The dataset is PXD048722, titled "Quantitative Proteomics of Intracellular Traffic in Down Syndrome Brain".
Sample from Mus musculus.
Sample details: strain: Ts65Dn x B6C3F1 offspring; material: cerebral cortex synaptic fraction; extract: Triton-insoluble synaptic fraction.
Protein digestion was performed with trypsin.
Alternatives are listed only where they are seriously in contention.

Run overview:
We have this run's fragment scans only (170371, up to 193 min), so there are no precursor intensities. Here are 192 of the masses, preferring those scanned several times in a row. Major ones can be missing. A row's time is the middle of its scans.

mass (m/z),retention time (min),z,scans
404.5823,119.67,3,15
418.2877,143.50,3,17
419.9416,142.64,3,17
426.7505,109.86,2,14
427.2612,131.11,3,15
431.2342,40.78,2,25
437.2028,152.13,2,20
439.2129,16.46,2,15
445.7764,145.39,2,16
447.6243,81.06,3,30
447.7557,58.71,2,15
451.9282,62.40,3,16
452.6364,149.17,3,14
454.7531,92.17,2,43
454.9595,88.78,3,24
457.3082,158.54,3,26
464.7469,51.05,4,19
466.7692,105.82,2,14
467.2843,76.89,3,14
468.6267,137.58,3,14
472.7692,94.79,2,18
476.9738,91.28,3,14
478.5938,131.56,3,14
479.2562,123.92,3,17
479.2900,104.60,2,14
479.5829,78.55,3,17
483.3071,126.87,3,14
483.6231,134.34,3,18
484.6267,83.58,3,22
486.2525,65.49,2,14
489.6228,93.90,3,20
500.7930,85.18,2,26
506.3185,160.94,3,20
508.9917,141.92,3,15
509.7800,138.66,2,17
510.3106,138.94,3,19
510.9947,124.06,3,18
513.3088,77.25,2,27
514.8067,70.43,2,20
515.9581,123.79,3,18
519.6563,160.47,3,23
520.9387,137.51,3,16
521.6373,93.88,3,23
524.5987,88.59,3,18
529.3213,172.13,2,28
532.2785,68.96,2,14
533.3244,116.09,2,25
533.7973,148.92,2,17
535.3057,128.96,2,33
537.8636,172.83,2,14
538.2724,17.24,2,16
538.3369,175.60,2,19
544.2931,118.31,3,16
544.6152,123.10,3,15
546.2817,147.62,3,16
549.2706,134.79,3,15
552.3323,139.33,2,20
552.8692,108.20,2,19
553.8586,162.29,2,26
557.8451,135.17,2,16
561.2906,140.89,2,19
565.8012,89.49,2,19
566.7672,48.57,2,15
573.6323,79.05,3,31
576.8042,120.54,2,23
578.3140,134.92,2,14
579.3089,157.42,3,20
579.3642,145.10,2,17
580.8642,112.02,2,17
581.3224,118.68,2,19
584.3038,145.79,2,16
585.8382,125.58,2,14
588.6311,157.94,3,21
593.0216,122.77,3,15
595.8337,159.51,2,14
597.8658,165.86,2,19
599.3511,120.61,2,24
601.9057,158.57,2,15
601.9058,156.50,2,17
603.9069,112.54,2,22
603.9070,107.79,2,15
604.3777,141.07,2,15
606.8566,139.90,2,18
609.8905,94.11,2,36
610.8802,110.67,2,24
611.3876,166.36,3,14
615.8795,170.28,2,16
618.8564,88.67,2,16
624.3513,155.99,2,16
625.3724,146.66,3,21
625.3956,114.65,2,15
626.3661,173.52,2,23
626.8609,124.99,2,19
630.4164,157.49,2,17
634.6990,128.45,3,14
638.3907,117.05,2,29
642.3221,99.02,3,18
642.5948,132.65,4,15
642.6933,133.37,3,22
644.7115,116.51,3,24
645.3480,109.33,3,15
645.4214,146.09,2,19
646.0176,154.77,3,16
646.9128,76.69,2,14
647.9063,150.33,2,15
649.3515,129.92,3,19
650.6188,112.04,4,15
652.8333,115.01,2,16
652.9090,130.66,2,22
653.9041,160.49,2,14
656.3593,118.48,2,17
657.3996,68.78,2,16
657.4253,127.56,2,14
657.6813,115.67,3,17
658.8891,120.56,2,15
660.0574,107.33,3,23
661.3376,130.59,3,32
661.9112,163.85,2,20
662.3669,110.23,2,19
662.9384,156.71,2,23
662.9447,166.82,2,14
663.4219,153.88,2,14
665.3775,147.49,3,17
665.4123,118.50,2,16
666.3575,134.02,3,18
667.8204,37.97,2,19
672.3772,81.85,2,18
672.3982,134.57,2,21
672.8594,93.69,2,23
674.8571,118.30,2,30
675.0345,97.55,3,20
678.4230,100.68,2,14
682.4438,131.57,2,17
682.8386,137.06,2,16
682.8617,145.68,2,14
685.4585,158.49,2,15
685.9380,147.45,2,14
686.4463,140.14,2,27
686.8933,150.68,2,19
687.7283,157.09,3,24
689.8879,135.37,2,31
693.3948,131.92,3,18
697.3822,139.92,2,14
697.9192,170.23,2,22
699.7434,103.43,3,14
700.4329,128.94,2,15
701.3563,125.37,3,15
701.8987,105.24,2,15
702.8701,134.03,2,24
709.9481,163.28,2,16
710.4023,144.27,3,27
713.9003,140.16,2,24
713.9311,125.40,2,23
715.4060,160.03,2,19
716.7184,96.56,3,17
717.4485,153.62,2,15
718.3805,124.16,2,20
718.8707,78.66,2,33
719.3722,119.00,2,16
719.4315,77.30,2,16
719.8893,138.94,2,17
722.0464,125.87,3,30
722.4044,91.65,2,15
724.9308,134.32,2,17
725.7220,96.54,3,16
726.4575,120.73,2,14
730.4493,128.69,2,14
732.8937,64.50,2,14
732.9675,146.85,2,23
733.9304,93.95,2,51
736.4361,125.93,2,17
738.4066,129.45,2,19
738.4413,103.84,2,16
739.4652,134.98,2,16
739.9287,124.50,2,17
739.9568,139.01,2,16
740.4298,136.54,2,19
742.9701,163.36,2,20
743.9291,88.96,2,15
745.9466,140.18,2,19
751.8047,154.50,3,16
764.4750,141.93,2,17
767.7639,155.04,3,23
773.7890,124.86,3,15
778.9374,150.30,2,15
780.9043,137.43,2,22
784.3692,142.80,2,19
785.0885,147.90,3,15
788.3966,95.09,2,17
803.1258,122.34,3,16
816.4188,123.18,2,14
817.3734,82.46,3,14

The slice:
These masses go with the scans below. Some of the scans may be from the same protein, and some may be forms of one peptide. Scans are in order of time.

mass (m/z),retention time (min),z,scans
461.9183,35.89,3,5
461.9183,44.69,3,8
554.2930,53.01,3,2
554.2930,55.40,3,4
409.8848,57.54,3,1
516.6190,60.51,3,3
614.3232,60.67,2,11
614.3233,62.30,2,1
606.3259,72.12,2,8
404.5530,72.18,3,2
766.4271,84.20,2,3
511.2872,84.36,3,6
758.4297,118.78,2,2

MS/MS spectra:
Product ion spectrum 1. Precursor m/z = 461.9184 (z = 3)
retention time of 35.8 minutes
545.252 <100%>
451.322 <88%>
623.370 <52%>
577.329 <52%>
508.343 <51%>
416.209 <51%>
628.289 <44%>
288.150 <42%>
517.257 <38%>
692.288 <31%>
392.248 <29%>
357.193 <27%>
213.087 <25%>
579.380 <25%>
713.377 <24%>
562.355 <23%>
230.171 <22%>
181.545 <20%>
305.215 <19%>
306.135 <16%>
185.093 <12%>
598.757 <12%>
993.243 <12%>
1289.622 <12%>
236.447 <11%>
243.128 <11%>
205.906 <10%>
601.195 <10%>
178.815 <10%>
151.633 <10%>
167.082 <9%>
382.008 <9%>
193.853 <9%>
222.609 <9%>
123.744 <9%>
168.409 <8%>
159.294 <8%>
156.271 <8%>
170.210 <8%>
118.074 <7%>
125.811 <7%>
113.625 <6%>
Matches:
* RMQEM[Oxidation]LQK[TMTpro] (confidence 0.99)
Ions assigned: 545.252 is b4, 451.322 is y1, 416.209 is b3, 628.289 is b5-CH4SO, 288.150 is b2, 517.257 is a4, 692.288 is b5, 579.380 is y2, 562.355 is y2-NH3, 305.215 is whole tag

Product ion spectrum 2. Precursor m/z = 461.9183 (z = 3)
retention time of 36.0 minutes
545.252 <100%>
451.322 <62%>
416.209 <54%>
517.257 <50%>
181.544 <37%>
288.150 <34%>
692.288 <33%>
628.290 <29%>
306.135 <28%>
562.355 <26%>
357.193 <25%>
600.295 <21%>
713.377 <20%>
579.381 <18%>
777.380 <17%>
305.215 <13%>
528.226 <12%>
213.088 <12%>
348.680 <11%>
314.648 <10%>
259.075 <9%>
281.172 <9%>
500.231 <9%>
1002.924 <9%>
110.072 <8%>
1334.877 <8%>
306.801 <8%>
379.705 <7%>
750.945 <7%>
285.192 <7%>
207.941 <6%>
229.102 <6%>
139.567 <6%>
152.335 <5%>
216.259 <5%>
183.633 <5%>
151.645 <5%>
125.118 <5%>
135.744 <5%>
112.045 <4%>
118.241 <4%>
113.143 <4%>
Same precursor as scan 1 and at about the same time. Recurring here: scan 1's b2, b3, b4, b5, y1 and y2.
Matches:
* RMQEM[Oxidation]LQK[TMTpro] (confidence 0.99)
Ions assigned: 545.252 is b4, 451.322 is y1, 416.209 is b3, 517.257 is a4, 288.150 is b2, 692.288 is b5, 628.290 is b5-CH4SO, 562.355 is y2-NH3, 579.381 is y2, 305.215 is whole tag, 528.226 is b4-NH3

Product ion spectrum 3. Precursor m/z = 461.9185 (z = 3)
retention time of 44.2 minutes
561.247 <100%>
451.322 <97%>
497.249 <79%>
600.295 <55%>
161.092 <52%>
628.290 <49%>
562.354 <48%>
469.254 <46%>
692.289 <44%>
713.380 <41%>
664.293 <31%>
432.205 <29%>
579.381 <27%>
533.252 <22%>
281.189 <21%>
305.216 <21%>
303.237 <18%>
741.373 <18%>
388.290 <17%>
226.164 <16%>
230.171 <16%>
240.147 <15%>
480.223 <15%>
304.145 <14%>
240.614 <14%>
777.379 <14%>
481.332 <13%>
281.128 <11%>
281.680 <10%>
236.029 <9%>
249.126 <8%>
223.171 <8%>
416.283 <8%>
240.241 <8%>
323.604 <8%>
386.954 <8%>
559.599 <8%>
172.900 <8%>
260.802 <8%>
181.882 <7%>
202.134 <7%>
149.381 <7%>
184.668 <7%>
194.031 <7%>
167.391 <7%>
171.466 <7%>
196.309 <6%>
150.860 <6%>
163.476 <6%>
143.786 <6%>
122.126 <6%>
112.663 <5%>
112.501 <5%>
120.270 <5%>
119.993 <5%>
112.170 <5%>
Same precursor as scan 1, but 8 min later. A modification may sit on another residue here, which would move the fragments between the two sites. Recurring here: scan 1's b5, y1 and y2.
Matches:
* RM[Oxidation]QEMLQK[TMTpro] (confidence 0.99)
Ions assigned: 561.247 is b4, 451.322 is y1, 497.249 is b4-CH4SO, 628.290 is b5-CH4SO, 562.354 is y2-NH3, 692.289 is b5, 664.293 is a5, 432.205 is b3, 579.381 is y2, 533.252 is a4, 305.216 is whole tag, 741.373 is b6-CH4SO, 226.164 is y1++, 240.147 is b2-CH4SO, 304.145 is b2, 281.128 is b4++, 281.680 is y2-NH3++

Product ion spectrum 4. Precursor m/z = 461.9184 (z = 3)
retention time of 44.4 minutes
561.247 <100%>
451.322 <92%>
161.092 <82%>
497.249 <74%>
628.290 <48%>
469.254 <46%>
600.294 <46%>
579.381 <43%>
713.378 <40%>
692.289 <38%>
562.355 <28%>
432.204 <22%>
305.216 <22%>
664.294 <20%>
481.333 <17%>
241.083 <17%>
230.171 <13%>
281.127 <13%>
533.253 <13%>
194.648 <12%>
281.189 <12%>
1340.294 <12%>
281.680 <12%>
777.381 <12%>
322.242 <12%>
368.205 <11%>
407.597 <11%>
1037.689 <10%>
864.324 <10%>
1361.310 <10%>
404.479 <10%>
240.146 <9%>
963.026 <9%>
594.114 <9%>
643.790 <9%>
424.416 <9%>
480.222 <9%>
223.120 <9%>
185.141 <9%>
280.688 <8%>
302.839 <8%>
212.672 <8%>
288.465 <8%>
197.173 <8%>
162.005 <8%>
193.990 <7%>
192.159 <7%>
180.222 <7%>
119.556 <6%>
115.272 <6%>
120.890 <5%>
Same precursor as scan 1, but 9 min later. A modification may sit on another residue here, which would move the fragments between the two sites. Recurring here: scan 1's b5, y1 and y2.
Matches:
* RM[Oxidation]QEMLQK[TMTpro] (confidence 0.99)
Ions assigned: 561.247 is b4, 451.322 is y1, 497.249 is b4-CH4SO, 628.290 is b5-CH4SO, 579.381 is y2, 692.289 is b5, 562.355 is y2-NH3, 432.204 is b3, 305.216 is whole tag, 664.294 is a5, 281.127 is b4++, 533.253 is a4, 281.680 is y2-NH3++, 368.205 is b3-CH4SO, 240.146 is b2-CH4SO

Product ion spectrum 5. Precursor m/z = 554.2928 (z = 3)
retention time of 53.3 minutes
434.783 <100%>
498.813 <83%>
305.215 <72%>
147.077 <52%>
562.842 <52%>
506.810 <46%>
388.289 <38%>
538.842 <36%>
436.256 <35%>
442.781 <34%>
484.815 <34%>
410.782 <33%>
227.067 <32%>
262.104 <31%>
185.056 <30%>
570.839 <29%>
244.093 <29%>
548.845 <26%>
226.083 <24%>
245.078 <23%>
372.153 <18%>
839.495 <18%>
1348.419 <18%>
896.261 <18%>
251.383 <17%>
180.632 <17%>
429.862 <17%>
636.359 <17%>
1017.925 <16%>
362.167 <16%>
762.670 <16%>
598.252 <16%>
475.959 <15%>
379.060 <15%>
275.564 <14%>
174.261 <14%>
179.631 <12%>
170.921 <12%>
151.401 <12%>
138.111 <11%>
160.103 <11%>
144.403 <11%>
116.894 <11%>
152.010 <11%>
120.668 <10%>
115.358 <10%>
Matches:
* [TMTpro]-MK[TMTpro]QQM[Oxidation]QDQ (confidence 0.95)
Ions assigned: 434.783 is b2++, 498.813 is b3++, 305.215 is whole tag, 147.077 is y1, 562.842 is b4++, 436.256 is b1, 262.104 is y2, 244.093 is y2-H2O, 245.078 is y2-NH3, 372.153 is y3-H2O, 636.359 is b5++

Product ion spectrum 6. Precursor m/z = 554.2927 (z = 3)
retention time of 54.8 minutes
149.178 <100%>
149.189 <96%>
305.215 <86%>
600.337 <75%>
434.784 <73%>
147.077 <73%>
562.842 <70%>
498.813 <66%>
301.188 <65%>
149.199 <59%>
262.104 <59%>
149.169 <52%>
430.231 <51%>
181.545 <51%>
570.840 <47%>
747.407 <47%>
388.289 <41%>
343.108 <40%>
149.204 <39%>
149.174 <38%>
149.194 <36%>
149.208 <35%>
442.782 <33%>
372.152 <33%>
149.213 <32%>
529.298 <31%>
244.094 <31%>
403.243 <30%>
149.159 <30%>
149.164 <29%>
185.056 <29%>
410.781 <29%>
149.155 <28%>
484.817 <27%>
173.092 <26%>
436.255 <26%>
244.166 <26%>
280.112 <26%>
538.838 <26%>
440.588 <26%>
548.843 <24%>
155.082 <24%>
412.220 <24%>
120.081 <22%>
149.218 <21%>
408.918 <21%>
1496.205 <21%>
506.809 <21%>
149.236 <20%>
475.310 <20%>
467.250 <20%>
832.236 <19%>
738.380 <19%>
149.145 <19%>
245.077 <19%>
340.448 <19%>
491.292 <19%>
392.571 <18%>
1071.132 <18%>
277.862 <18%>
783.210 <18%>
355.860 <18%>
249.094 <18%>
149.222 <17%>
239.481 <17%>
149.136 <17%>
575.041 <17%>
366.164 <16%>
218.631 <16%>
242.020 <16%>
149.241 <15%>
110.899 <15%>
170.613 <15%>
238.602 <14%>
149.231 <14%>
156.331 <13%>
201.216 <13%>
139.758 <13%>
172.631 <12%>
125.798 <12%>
The same precursor as scan 5. The peaks in common include that scan's b1, b2++, b3++, b4++, y1 and y2.
Matches:
* [TMTpro]-MK[TMTpro]QQM[Oxidation]QDQ (confidence 0.95)
Ions assigned: 305.215 is whole tag, 434.784 is b2++, 147.077 is y1, 562.842 is b4++, 498.813 is b3++, 262.104 is y2, 372.152 is y3-H2O, 244.094 is y2-H2O, 436.255 is b1, 245.077 is y2-NH3

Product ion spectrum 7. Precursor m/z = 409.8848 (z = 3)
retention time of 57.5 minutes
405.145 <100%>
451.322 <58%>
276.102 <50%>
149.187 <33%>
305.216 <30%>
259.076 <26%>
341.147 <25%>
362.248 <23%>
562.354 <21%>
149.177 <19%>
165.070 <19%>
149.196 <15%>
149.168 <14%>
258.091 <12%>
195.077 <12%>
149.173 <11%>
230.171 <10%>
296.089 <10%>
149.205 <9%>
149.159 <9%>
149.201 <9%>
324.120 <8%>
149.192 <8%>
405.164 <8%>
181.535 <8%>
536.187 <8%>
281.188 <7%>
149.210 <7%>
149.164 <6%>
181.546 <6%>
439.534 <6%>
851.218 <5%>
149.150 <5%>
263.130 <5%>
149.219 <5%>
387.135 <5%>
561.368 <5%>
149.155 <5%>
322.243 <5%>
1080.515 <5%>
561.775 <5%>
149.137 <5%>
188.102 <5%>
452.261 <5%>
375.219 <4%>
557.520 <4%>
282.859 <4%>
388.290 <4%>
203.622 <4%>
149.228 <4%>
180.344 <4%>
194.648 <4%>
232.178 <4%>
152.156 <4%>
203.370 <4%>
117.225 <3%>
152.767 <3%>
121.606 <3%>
Relative to scan 4, this peptide measures about 156.10 Da lighter. The peaks in common include scan 4's y1. Shifted by that mass: scan 4's b3 to 276.102 (b2 here), b4 to 405.145 (b3 here), b5 to 536.187 (b4 here).
Matches:
* M[Oxidation]QEMLQK[TMTpro] (confidence 0.95)
Ions assigned: 405.145 is b3, 451.322 is y1, 276.102 is b2, 305.216 is whole tag, 259.076 is b2-NH3, 341.147 is b3-CH4SO, 562.354 is y2-NH3, 258.091 is b2-H2O, 536.187 is b4, 387.135 is b3-H2O, 561.368 is y2-H2O

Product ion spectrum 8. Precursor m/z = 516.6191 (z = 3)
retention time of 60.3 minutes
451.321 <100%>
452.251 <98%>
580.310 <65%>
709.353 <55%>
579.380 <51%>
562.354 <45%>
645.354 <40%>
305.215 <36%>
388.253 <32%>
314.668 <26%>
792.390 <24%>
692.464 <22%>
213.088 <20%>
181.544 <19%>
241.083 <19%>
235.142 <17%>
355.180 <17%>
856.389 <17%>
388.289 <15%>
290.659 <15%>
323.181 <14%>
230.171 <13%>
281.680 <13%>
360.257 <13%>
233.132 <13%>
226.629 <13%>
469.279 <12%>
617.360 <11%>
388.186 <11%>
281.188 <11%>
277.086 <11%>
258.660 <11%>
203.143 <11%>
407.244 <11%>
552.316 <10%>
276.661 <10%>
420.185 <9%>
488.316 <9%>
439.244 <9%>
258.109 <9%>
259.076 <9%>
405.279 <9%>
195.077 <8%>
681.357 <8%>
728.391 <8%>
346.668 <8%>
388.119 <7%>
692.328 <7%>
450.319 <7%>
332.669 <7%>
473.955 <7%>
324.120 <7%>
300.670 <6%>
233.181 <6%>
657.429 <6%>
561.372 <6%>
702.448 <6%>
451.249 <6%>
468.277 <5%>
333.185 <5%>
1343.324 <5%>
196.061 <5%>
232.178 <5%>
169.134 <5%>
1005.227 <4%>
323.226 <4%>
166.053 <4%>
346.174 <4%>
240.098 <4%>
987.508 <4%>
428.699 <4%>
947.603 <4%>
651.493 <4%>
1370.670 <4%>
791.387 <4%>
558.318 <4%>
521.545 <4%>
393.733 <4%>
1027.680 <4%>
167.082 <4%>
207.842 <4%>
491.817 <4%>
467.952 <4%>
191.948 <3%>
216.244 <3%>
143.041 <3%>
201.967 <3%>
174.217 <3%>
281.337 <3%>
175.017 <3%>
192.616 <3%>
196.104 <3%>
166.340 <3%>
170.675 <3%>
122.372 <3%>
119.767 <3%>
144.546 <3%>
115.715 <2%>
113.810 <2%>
Against scan 3, this peptide measures about 164.10 Da heavier. Shared peaks include that scan's y1 and y2. Shifted by that mass: scan 3's b5 to 856.389 (b4 here).
Matches:
* [TMTpro]-M[Oxidation]QEM[Oxidation]LQK[TMTpro] (confidence 0.99)
Ions assigned: 451.321 is y1, 452.251 is b1, 580.310 is b2, 709.353 is b3, 579.380 is y2, 562.354 is y2-NH3, 645.354 is b3-CH4SO, 305.215 is whole tag, 792.390 is b4-CH4SO, 692.464 is y3, 856.389 is b4, 281.680 is y2-NH3++, 552.316 is a2, 681.357 is a3, 692.328 is b3-NH3, 561.372 is y2-H2O

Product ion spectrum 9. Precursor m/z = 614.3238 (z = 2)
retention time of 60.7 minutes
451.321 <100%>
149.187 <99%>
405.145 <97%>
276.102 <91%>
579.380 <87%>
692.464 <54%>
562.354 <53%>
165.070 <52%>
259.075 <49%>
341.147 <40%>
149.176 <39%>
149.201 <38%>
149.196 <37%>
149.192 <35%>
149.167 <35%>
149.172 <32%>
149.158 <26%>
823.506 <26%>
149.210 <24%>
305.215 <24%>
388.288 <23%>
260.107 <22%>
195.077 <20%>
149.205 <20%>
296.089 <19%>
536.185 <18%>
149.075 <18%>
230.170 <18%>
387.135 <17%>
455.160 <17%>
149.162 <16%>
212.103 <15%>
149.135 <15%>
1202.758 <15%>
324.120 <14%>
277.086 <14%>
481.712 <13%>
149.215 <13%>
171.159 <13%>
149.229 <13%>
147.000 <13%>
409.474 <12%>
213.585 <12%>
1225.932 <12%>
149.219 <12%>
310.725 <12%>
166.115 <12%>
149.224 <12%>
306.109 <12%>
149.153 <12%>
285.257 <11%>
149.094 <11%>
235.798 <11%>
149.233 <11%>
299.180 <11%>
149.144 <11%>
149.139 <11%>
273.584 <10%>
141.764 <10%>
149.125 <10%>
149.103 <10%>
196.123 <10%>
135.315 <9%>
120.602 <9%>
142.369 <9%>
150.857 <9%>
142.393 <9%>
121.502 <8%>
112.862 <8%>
Same neutral mass as scan 7, in a different charge state, but 3 min later. The peaks in common include that scan's b2, b3, b4 and y1.
Matches:
* M[Oxidation]QEMLQK[TMTpro] (confidence 0.99)
Ions assigned: 451.321 is y1, 405.145 is b3, 276.102 is b2, 579.380 is y2, 692.464 is y3, 562.354 is y2-NH3, 259.075 is b2-NH3, 341.147 is b3-CH4SO, 823.506 is y4, 305.215 is whole tag, 536.185 is b4, 387.135 is b3-H2O, 212.103 is b2-CH4SO

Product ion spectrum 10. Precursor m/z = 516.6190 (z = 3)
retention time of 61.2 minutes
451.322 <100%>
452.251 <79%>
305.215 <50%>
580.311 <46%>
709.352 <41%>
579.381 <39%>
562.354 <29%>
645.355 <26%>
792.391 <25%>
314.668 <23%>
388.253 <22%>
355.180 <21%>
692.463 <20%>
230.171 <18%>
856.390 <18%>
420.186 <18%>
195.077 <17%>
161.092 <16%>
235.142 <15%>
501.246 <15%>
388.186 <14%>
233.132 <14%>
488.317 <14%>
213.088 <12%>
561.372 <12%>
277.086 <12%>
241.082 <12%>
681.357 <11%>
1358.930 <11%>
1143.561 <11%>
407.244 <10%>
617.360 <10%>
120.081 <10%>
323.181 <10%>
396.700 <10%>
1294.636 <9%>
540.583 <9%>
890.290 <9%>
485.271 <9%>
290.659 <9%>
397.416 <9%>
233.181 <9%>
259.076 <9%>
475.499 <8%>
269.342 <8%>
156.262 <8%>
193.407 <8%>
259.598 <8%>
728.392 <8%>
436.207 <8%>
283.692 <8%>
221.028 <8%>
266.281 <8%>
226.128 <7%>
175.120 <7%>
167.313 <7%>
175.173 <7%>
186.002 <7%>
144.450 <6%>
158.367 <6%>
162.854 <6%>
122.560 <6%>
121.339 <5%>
The same precursor as scan 8. Recurring here: that scan's b1, b2, b3, b4, y1, y2 and y3.
Matches:
* [TMTpro]-M[Oxidation]QEM[Oxidation]LQK[TMTpro] (confidence 0.99)
Ions assigned: 451.322 is y1, 452.251 is b1, 305.215 is whole tag, 580.311 is b2, 709.352 is b3, 579.381 is y2, 562.354 is y2-NH3, 645.355 is b3-CH4SO, 792.391 is b4-CH4SO, 692.463 is y3, 856.390 is b4, 561.372 is y2-H2O, 681.357 is a3

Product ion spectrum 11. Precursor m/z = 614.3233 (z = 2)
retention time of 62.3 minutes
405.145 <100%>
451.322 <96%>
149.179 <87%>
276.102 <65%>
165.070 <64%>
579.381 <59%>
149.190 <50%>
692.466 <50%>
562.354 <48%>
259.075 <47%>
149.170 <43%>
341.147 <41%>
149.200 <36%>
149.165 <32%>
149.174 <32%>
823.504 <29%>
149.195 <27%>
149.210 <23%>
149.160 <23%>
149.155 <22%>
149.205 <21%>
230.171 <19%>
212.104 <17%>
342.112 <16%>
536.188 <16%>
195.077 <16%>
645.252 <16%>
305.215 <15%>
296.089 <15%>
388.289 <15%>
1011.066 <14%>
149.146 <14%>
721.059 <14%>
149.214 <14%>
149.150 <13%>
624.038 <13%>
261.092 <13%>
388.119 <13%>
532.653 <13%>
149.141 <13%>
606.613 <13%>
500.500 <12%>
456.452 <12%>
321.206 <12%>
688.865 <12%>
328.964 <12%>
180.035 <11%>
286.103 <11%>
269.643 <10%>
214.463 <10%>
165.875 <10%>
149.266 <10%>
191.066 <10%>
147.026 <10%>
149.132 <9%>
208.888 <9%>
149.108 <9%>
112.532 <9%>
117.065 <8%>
Same neutral mass as scan 7, at another charge, but 5 min later. The peaks in common include scan 7's b2, b3, b4 and y1.
Matches:
* M[Oxidation]QEMLQK[TMTpro] (confidence 0.99)
Ions assigned: 405.145 is b3, 451.322 is y1, 276.102 is b2, 579.381 is y2, 692.466 is y3, 562.354 is y2-NH3, 259.075 is b2-NH3, 341.147 is b3-CH4SO, 823.504 is y4, 212.104 is b2-CH4SO, 536.188 is b4, 305.215 is whole tag, 388.119 is b3-NH3

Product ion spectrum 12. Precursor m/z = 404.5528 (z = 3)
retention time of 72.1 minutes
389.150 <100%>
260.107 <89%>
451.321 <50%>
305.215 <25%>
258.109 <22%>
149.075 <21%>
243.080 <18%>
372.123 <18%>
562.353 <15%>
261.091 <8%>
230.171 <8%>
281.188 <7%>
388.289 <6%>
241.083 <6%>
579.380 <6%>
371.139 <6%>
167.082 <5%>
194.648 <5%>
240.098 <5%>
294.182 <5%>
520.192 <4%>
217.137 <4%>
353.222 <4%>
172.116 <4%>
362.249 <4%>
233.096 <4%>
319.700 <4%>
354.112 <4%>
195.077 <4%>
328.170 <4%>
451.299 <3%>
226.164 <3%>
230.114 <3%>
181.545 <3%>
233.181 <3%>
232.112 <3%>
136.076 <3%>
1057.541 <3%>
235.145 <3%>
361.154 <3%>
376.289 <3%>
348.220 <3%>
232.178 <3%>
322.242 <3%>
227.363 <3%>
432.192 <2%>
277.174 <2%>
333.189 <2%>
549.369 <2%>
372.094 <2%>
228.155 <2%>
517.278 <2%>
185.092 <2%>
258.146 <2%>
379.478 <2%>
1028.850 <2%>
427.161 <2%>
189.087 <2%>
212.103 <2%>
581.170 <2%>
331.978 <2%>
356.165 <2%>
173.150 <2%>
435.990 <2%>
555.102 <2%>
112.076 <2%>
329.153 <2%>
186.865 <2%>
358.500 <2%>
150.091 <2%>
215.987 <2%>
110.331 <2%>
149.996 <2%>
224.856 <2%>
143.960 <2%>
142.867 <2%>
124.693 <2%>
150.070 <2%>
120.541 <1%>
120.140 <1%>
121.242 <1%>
Against scan 11, this peptide measures about 16.00 Da lighter. Shared peaks include that scan's y1 and y2. Moved by the same mass: that scan's b2 to 260.107, b3 to 389.150, b4 to 520.192.
Matches:
* MQEMLQK[TMTpro] (confidence 0.95)
Ions assigned: 389.150 is b3, 260.107 is b2, 451.321 is y1, 305.215 is whole tag, 258.109 is int. QE, 243.080 is b2-NH3, 372.123 is b3-NH3, 562.353 is y2-NH3, 261.091 is int. EM, 579.380 is y2, 371.139 is b3-H2O, 240.098 is int. QE-H2O, 520.192 is b4, 233.096 is int. EM-CO, 226.164 is y1++, 230.114 is int. QE-CO, 232.112 is a2, 361.154 is a3

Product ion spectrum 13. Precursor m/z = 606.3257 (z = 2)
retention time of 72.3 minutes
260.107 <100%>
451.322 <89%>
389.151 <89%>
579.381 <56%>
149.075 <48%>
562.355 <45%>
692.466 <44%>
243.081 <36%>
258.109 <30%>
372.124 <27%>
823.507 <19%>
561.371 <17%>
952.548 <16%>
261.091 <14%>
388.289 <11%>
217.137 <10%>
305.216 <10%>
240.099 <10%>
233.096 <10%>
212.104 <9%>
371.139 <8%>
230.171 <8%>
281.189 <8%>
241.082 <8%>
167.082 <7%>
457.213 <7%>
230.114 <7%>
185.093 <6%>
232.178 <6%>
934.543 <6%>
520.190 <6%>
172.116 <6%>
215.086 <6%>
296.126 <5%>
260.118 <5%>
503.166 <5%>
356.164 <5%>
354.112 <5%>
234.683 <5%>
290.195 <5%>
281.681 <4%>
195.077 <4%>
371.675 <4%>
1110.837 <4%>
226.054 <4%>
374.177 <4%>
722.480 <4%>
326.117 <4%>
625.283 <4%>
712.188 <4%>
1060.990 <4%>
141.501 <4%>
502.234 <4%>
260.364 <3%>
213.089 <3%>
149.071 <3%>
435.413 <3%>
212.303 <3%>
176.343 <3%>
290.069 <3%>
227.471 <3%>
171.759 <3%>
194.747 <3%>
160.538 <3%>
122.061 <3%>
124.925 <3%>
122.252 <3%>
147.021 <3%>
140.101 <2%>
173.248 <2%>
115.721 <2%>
Same neutral mass as scan 12, at another charge and at about the same time. Shared peaks include that scan's b2, b3, b4, y1 and y2.
Matches:
* MQEMLQK[TMTpro] (confidence 0.98)
Ions assigned: 260.107 is b2, 451.322 is y1, 389.151 is b3, 579.381 is y2, 562.355 is y2-NH3, 692.466 is y3, 243.081 is b2-NH3, 258.109 is int. QE, 372.124 is b3-NH3, 823.507 is y4, 561.371 is y2-H2O, 952.548 is y5, 261.091 is int. EM, 305.216 is whole tag, 240.099 is int. QE-H2O, 233.096 is int. EM-CO, 371.139 is b3-H2O, 230.114 is int. QE-CO, 934.543 is y5-H2O, 520.190 is b4, 503.166 is b4-NH3, 356.164 is int. EML-H2O, 374.177 is int. EML, 502.234 is int. QEML

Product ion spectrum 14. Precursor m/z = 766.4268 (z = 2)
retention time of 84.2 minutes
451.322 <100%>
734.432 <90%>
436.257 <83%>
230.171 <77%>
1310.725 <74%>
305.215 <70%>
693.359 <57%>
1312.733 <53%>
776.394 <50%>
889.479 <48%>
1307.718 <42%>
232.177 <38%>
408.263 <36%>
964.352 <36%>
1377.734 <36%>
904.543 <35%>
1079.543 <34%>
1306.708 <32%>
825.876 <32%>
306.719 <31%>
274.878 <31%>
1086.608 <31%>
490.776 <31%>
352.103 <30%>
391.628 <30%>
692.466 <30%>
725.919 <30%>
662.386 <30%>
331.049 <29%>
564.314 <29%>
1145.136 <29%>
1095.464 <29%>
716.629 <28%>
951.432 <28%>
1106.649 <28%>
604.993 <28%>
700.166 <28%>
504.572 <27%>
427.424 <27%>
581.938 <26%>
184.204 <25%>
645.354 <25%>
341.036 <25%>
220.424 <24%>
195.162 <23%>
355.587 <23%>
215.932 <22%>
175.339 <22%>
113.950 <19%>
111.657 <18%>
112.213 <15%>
Relative to scan 10, this peptide measures about 16.00 Da lighter. The peaks in common include scan 10's y1 and y3. Shifted by that mass: that scan's b1 to 436.257, b2 to 564.314, b3 to 693.359.
Matches:
* [TMTpro]-MQEM[Oxidation]LQK[TMTpro] (confidence 0.98)
Ions assigned: 451.322 is y1, 734.432 is precursor-CH4SO++, 436.257 is b1, 305.215 is whole tag, 693.359 is b3, 776.394 is b4-CH4SO, 889.479 is b5-CH4SO, 408.263 is a1, 904.543 is y5-CH4SO, 692.466 is y3, 564.314 is b2

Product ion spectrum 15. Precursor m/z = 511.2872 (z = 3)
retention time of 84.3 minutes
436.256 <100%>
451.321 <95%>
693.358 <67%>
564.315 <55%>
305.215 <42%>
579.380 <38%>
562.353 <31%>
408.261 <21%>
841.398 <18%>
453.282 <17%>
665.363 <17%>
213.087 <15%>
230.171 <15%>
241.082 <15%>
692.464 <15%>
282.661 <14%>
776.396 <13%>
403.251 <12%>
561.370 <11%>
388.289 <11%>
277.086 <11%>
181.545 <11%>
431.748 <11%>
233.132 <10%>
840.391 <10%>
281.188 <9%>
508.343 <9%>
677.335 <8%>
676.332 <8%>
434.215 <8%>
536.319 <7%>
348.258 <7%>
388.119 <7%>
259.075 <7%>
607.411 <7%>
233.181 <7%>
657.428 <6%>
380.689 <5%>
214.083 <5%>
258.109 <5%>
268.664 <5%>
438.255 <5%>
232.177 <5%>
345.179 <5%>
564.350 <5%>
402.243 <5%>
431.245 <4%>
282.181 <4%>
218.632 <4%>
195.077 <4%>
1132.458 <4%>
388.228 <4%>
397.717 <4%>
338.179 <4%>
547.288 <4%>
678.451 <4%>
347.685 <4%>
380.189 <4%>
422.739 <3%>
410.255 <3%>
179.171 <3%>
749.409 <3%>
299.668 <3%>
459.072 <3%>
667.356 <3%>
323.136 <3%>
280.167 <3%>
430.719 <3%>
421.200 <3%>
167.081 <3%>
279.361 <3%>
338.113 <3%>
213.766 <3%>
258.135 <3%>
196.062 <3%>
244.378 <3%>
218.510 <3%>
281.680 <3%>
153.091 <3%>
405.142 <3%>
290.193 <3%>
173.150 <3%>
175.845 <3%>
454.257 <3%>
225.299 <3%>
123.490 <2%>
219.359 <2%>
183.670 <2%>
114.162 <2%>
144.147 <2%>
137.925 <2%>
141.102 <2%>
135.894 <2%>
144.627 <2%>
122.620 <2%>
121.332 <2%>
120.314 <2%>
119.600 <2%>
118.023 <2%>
The same neutral mass as scan 14, at another charge and at about the same time. Shared peaks include scan 14's b1, b2, b3, y1 and y3.
Matches:
* [TMTpro]-MQEM[Oxidation]LQK[TMTpro] (confidence 0.99)
Ions assigned: 436.256 is b1, 451.321 is y1, 693.358 is b3, 564.315 is b2, 305.215 is whole tag, 579.380 is y2, 562.353 is y2-NH3, 408.261 is a1, 665.363 is a3, 692.464 is y3, 776.396 is b4-CH4SO, 561.370 is y2-H2O, 277.086 is int. EM[Oxidation], 840.391 is b4, 676.332 is b3-NH3, 536.319 is a2, 259.075 is int. EM[Oxidation]-H2O, 258.109 is int. QE, 547.288 is b2-NH3, 281.680 is y2-NH3++, 405.142 is int. QEM[Oxidation], 290.193 is y2++

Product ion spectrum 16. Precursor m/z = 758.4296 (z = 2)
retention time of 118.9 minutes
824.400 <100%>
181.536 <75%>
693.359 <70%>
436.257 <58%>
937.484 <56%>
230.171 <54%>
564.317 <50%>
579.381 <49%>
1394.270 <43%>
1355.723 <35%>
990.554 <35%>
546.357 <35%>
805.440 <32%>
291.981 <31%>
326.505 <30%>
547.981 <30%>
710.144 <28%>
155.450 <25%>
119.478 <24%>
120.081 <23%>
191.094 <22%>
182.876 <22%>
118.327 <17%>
Relative to scan 13, the neutral mass is about 304.21 Da heavier. Recurring here: scan 13's y2. Shifted by that mass: scan 13's b2 to 564.317, b3 to 693.359, b4 to 824.400.
Matches:
* [TMTpro]-MQEMLQK[TMTpro] (confidence 0.99)
Ions assigned: 824.400 is b4, 693.359 is b3, 436.257 is b1, 937.484 is b5, 564.317 is b2, 579.381 is y2

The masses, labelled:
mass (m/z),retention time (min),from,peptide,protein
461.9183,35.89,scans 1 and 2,RMQEM[Oxidation]LQK[TMTpro],Septin5
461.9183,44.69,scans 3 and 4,RM[Oxidation]QEMLQK[TMTpro],Septin5
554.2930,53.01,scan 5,[TMTpro]-MK[TMTpro]QQM[Oxidation]QDQ,Septin5
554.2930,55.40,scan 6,[TMTpro]-MK[TMTpro]QQM[Oxidation]QDQ,Septin5
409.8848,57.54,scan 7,M[Oxidation]QEMLQK[TMTpro],Septin5
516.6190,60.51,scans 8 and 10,[TMTpro]-M[Oxidation]QEM[Oxidation]LQK[TMTpro],Septin5
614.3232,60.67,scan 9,M[Oxidation]QEMLQK[TMTpro],Septin5
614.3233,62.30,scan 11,M[Oxidation]QEMLQK[TMTpro],Septin5
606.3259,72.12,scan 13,MQEMLQK[TMTpro],Septin5
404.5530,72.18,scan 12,MQEMLQK[TMTpro],Septin5
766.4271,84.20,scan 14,[TMTpro]-MQEM[Oxidation]LQK[TMTpro],Septin5
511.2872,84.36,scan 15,[TMTpro]-MQEM[Oxidation]LQK[TMTpro],Septin5
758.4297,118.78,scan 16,[TMTpro]-MQEMLQK[TMTpro],Septin5

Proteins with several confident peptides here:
- Scans 1, 2, 3, 4, 5, 6, 7, 8, 9, 10, 11, 12, 13, 14, 15 and 16: 3 peptides of Septin-5 (Septin5, Q9Z2Q6). These scans cover residues 354-369 of its 369 residues.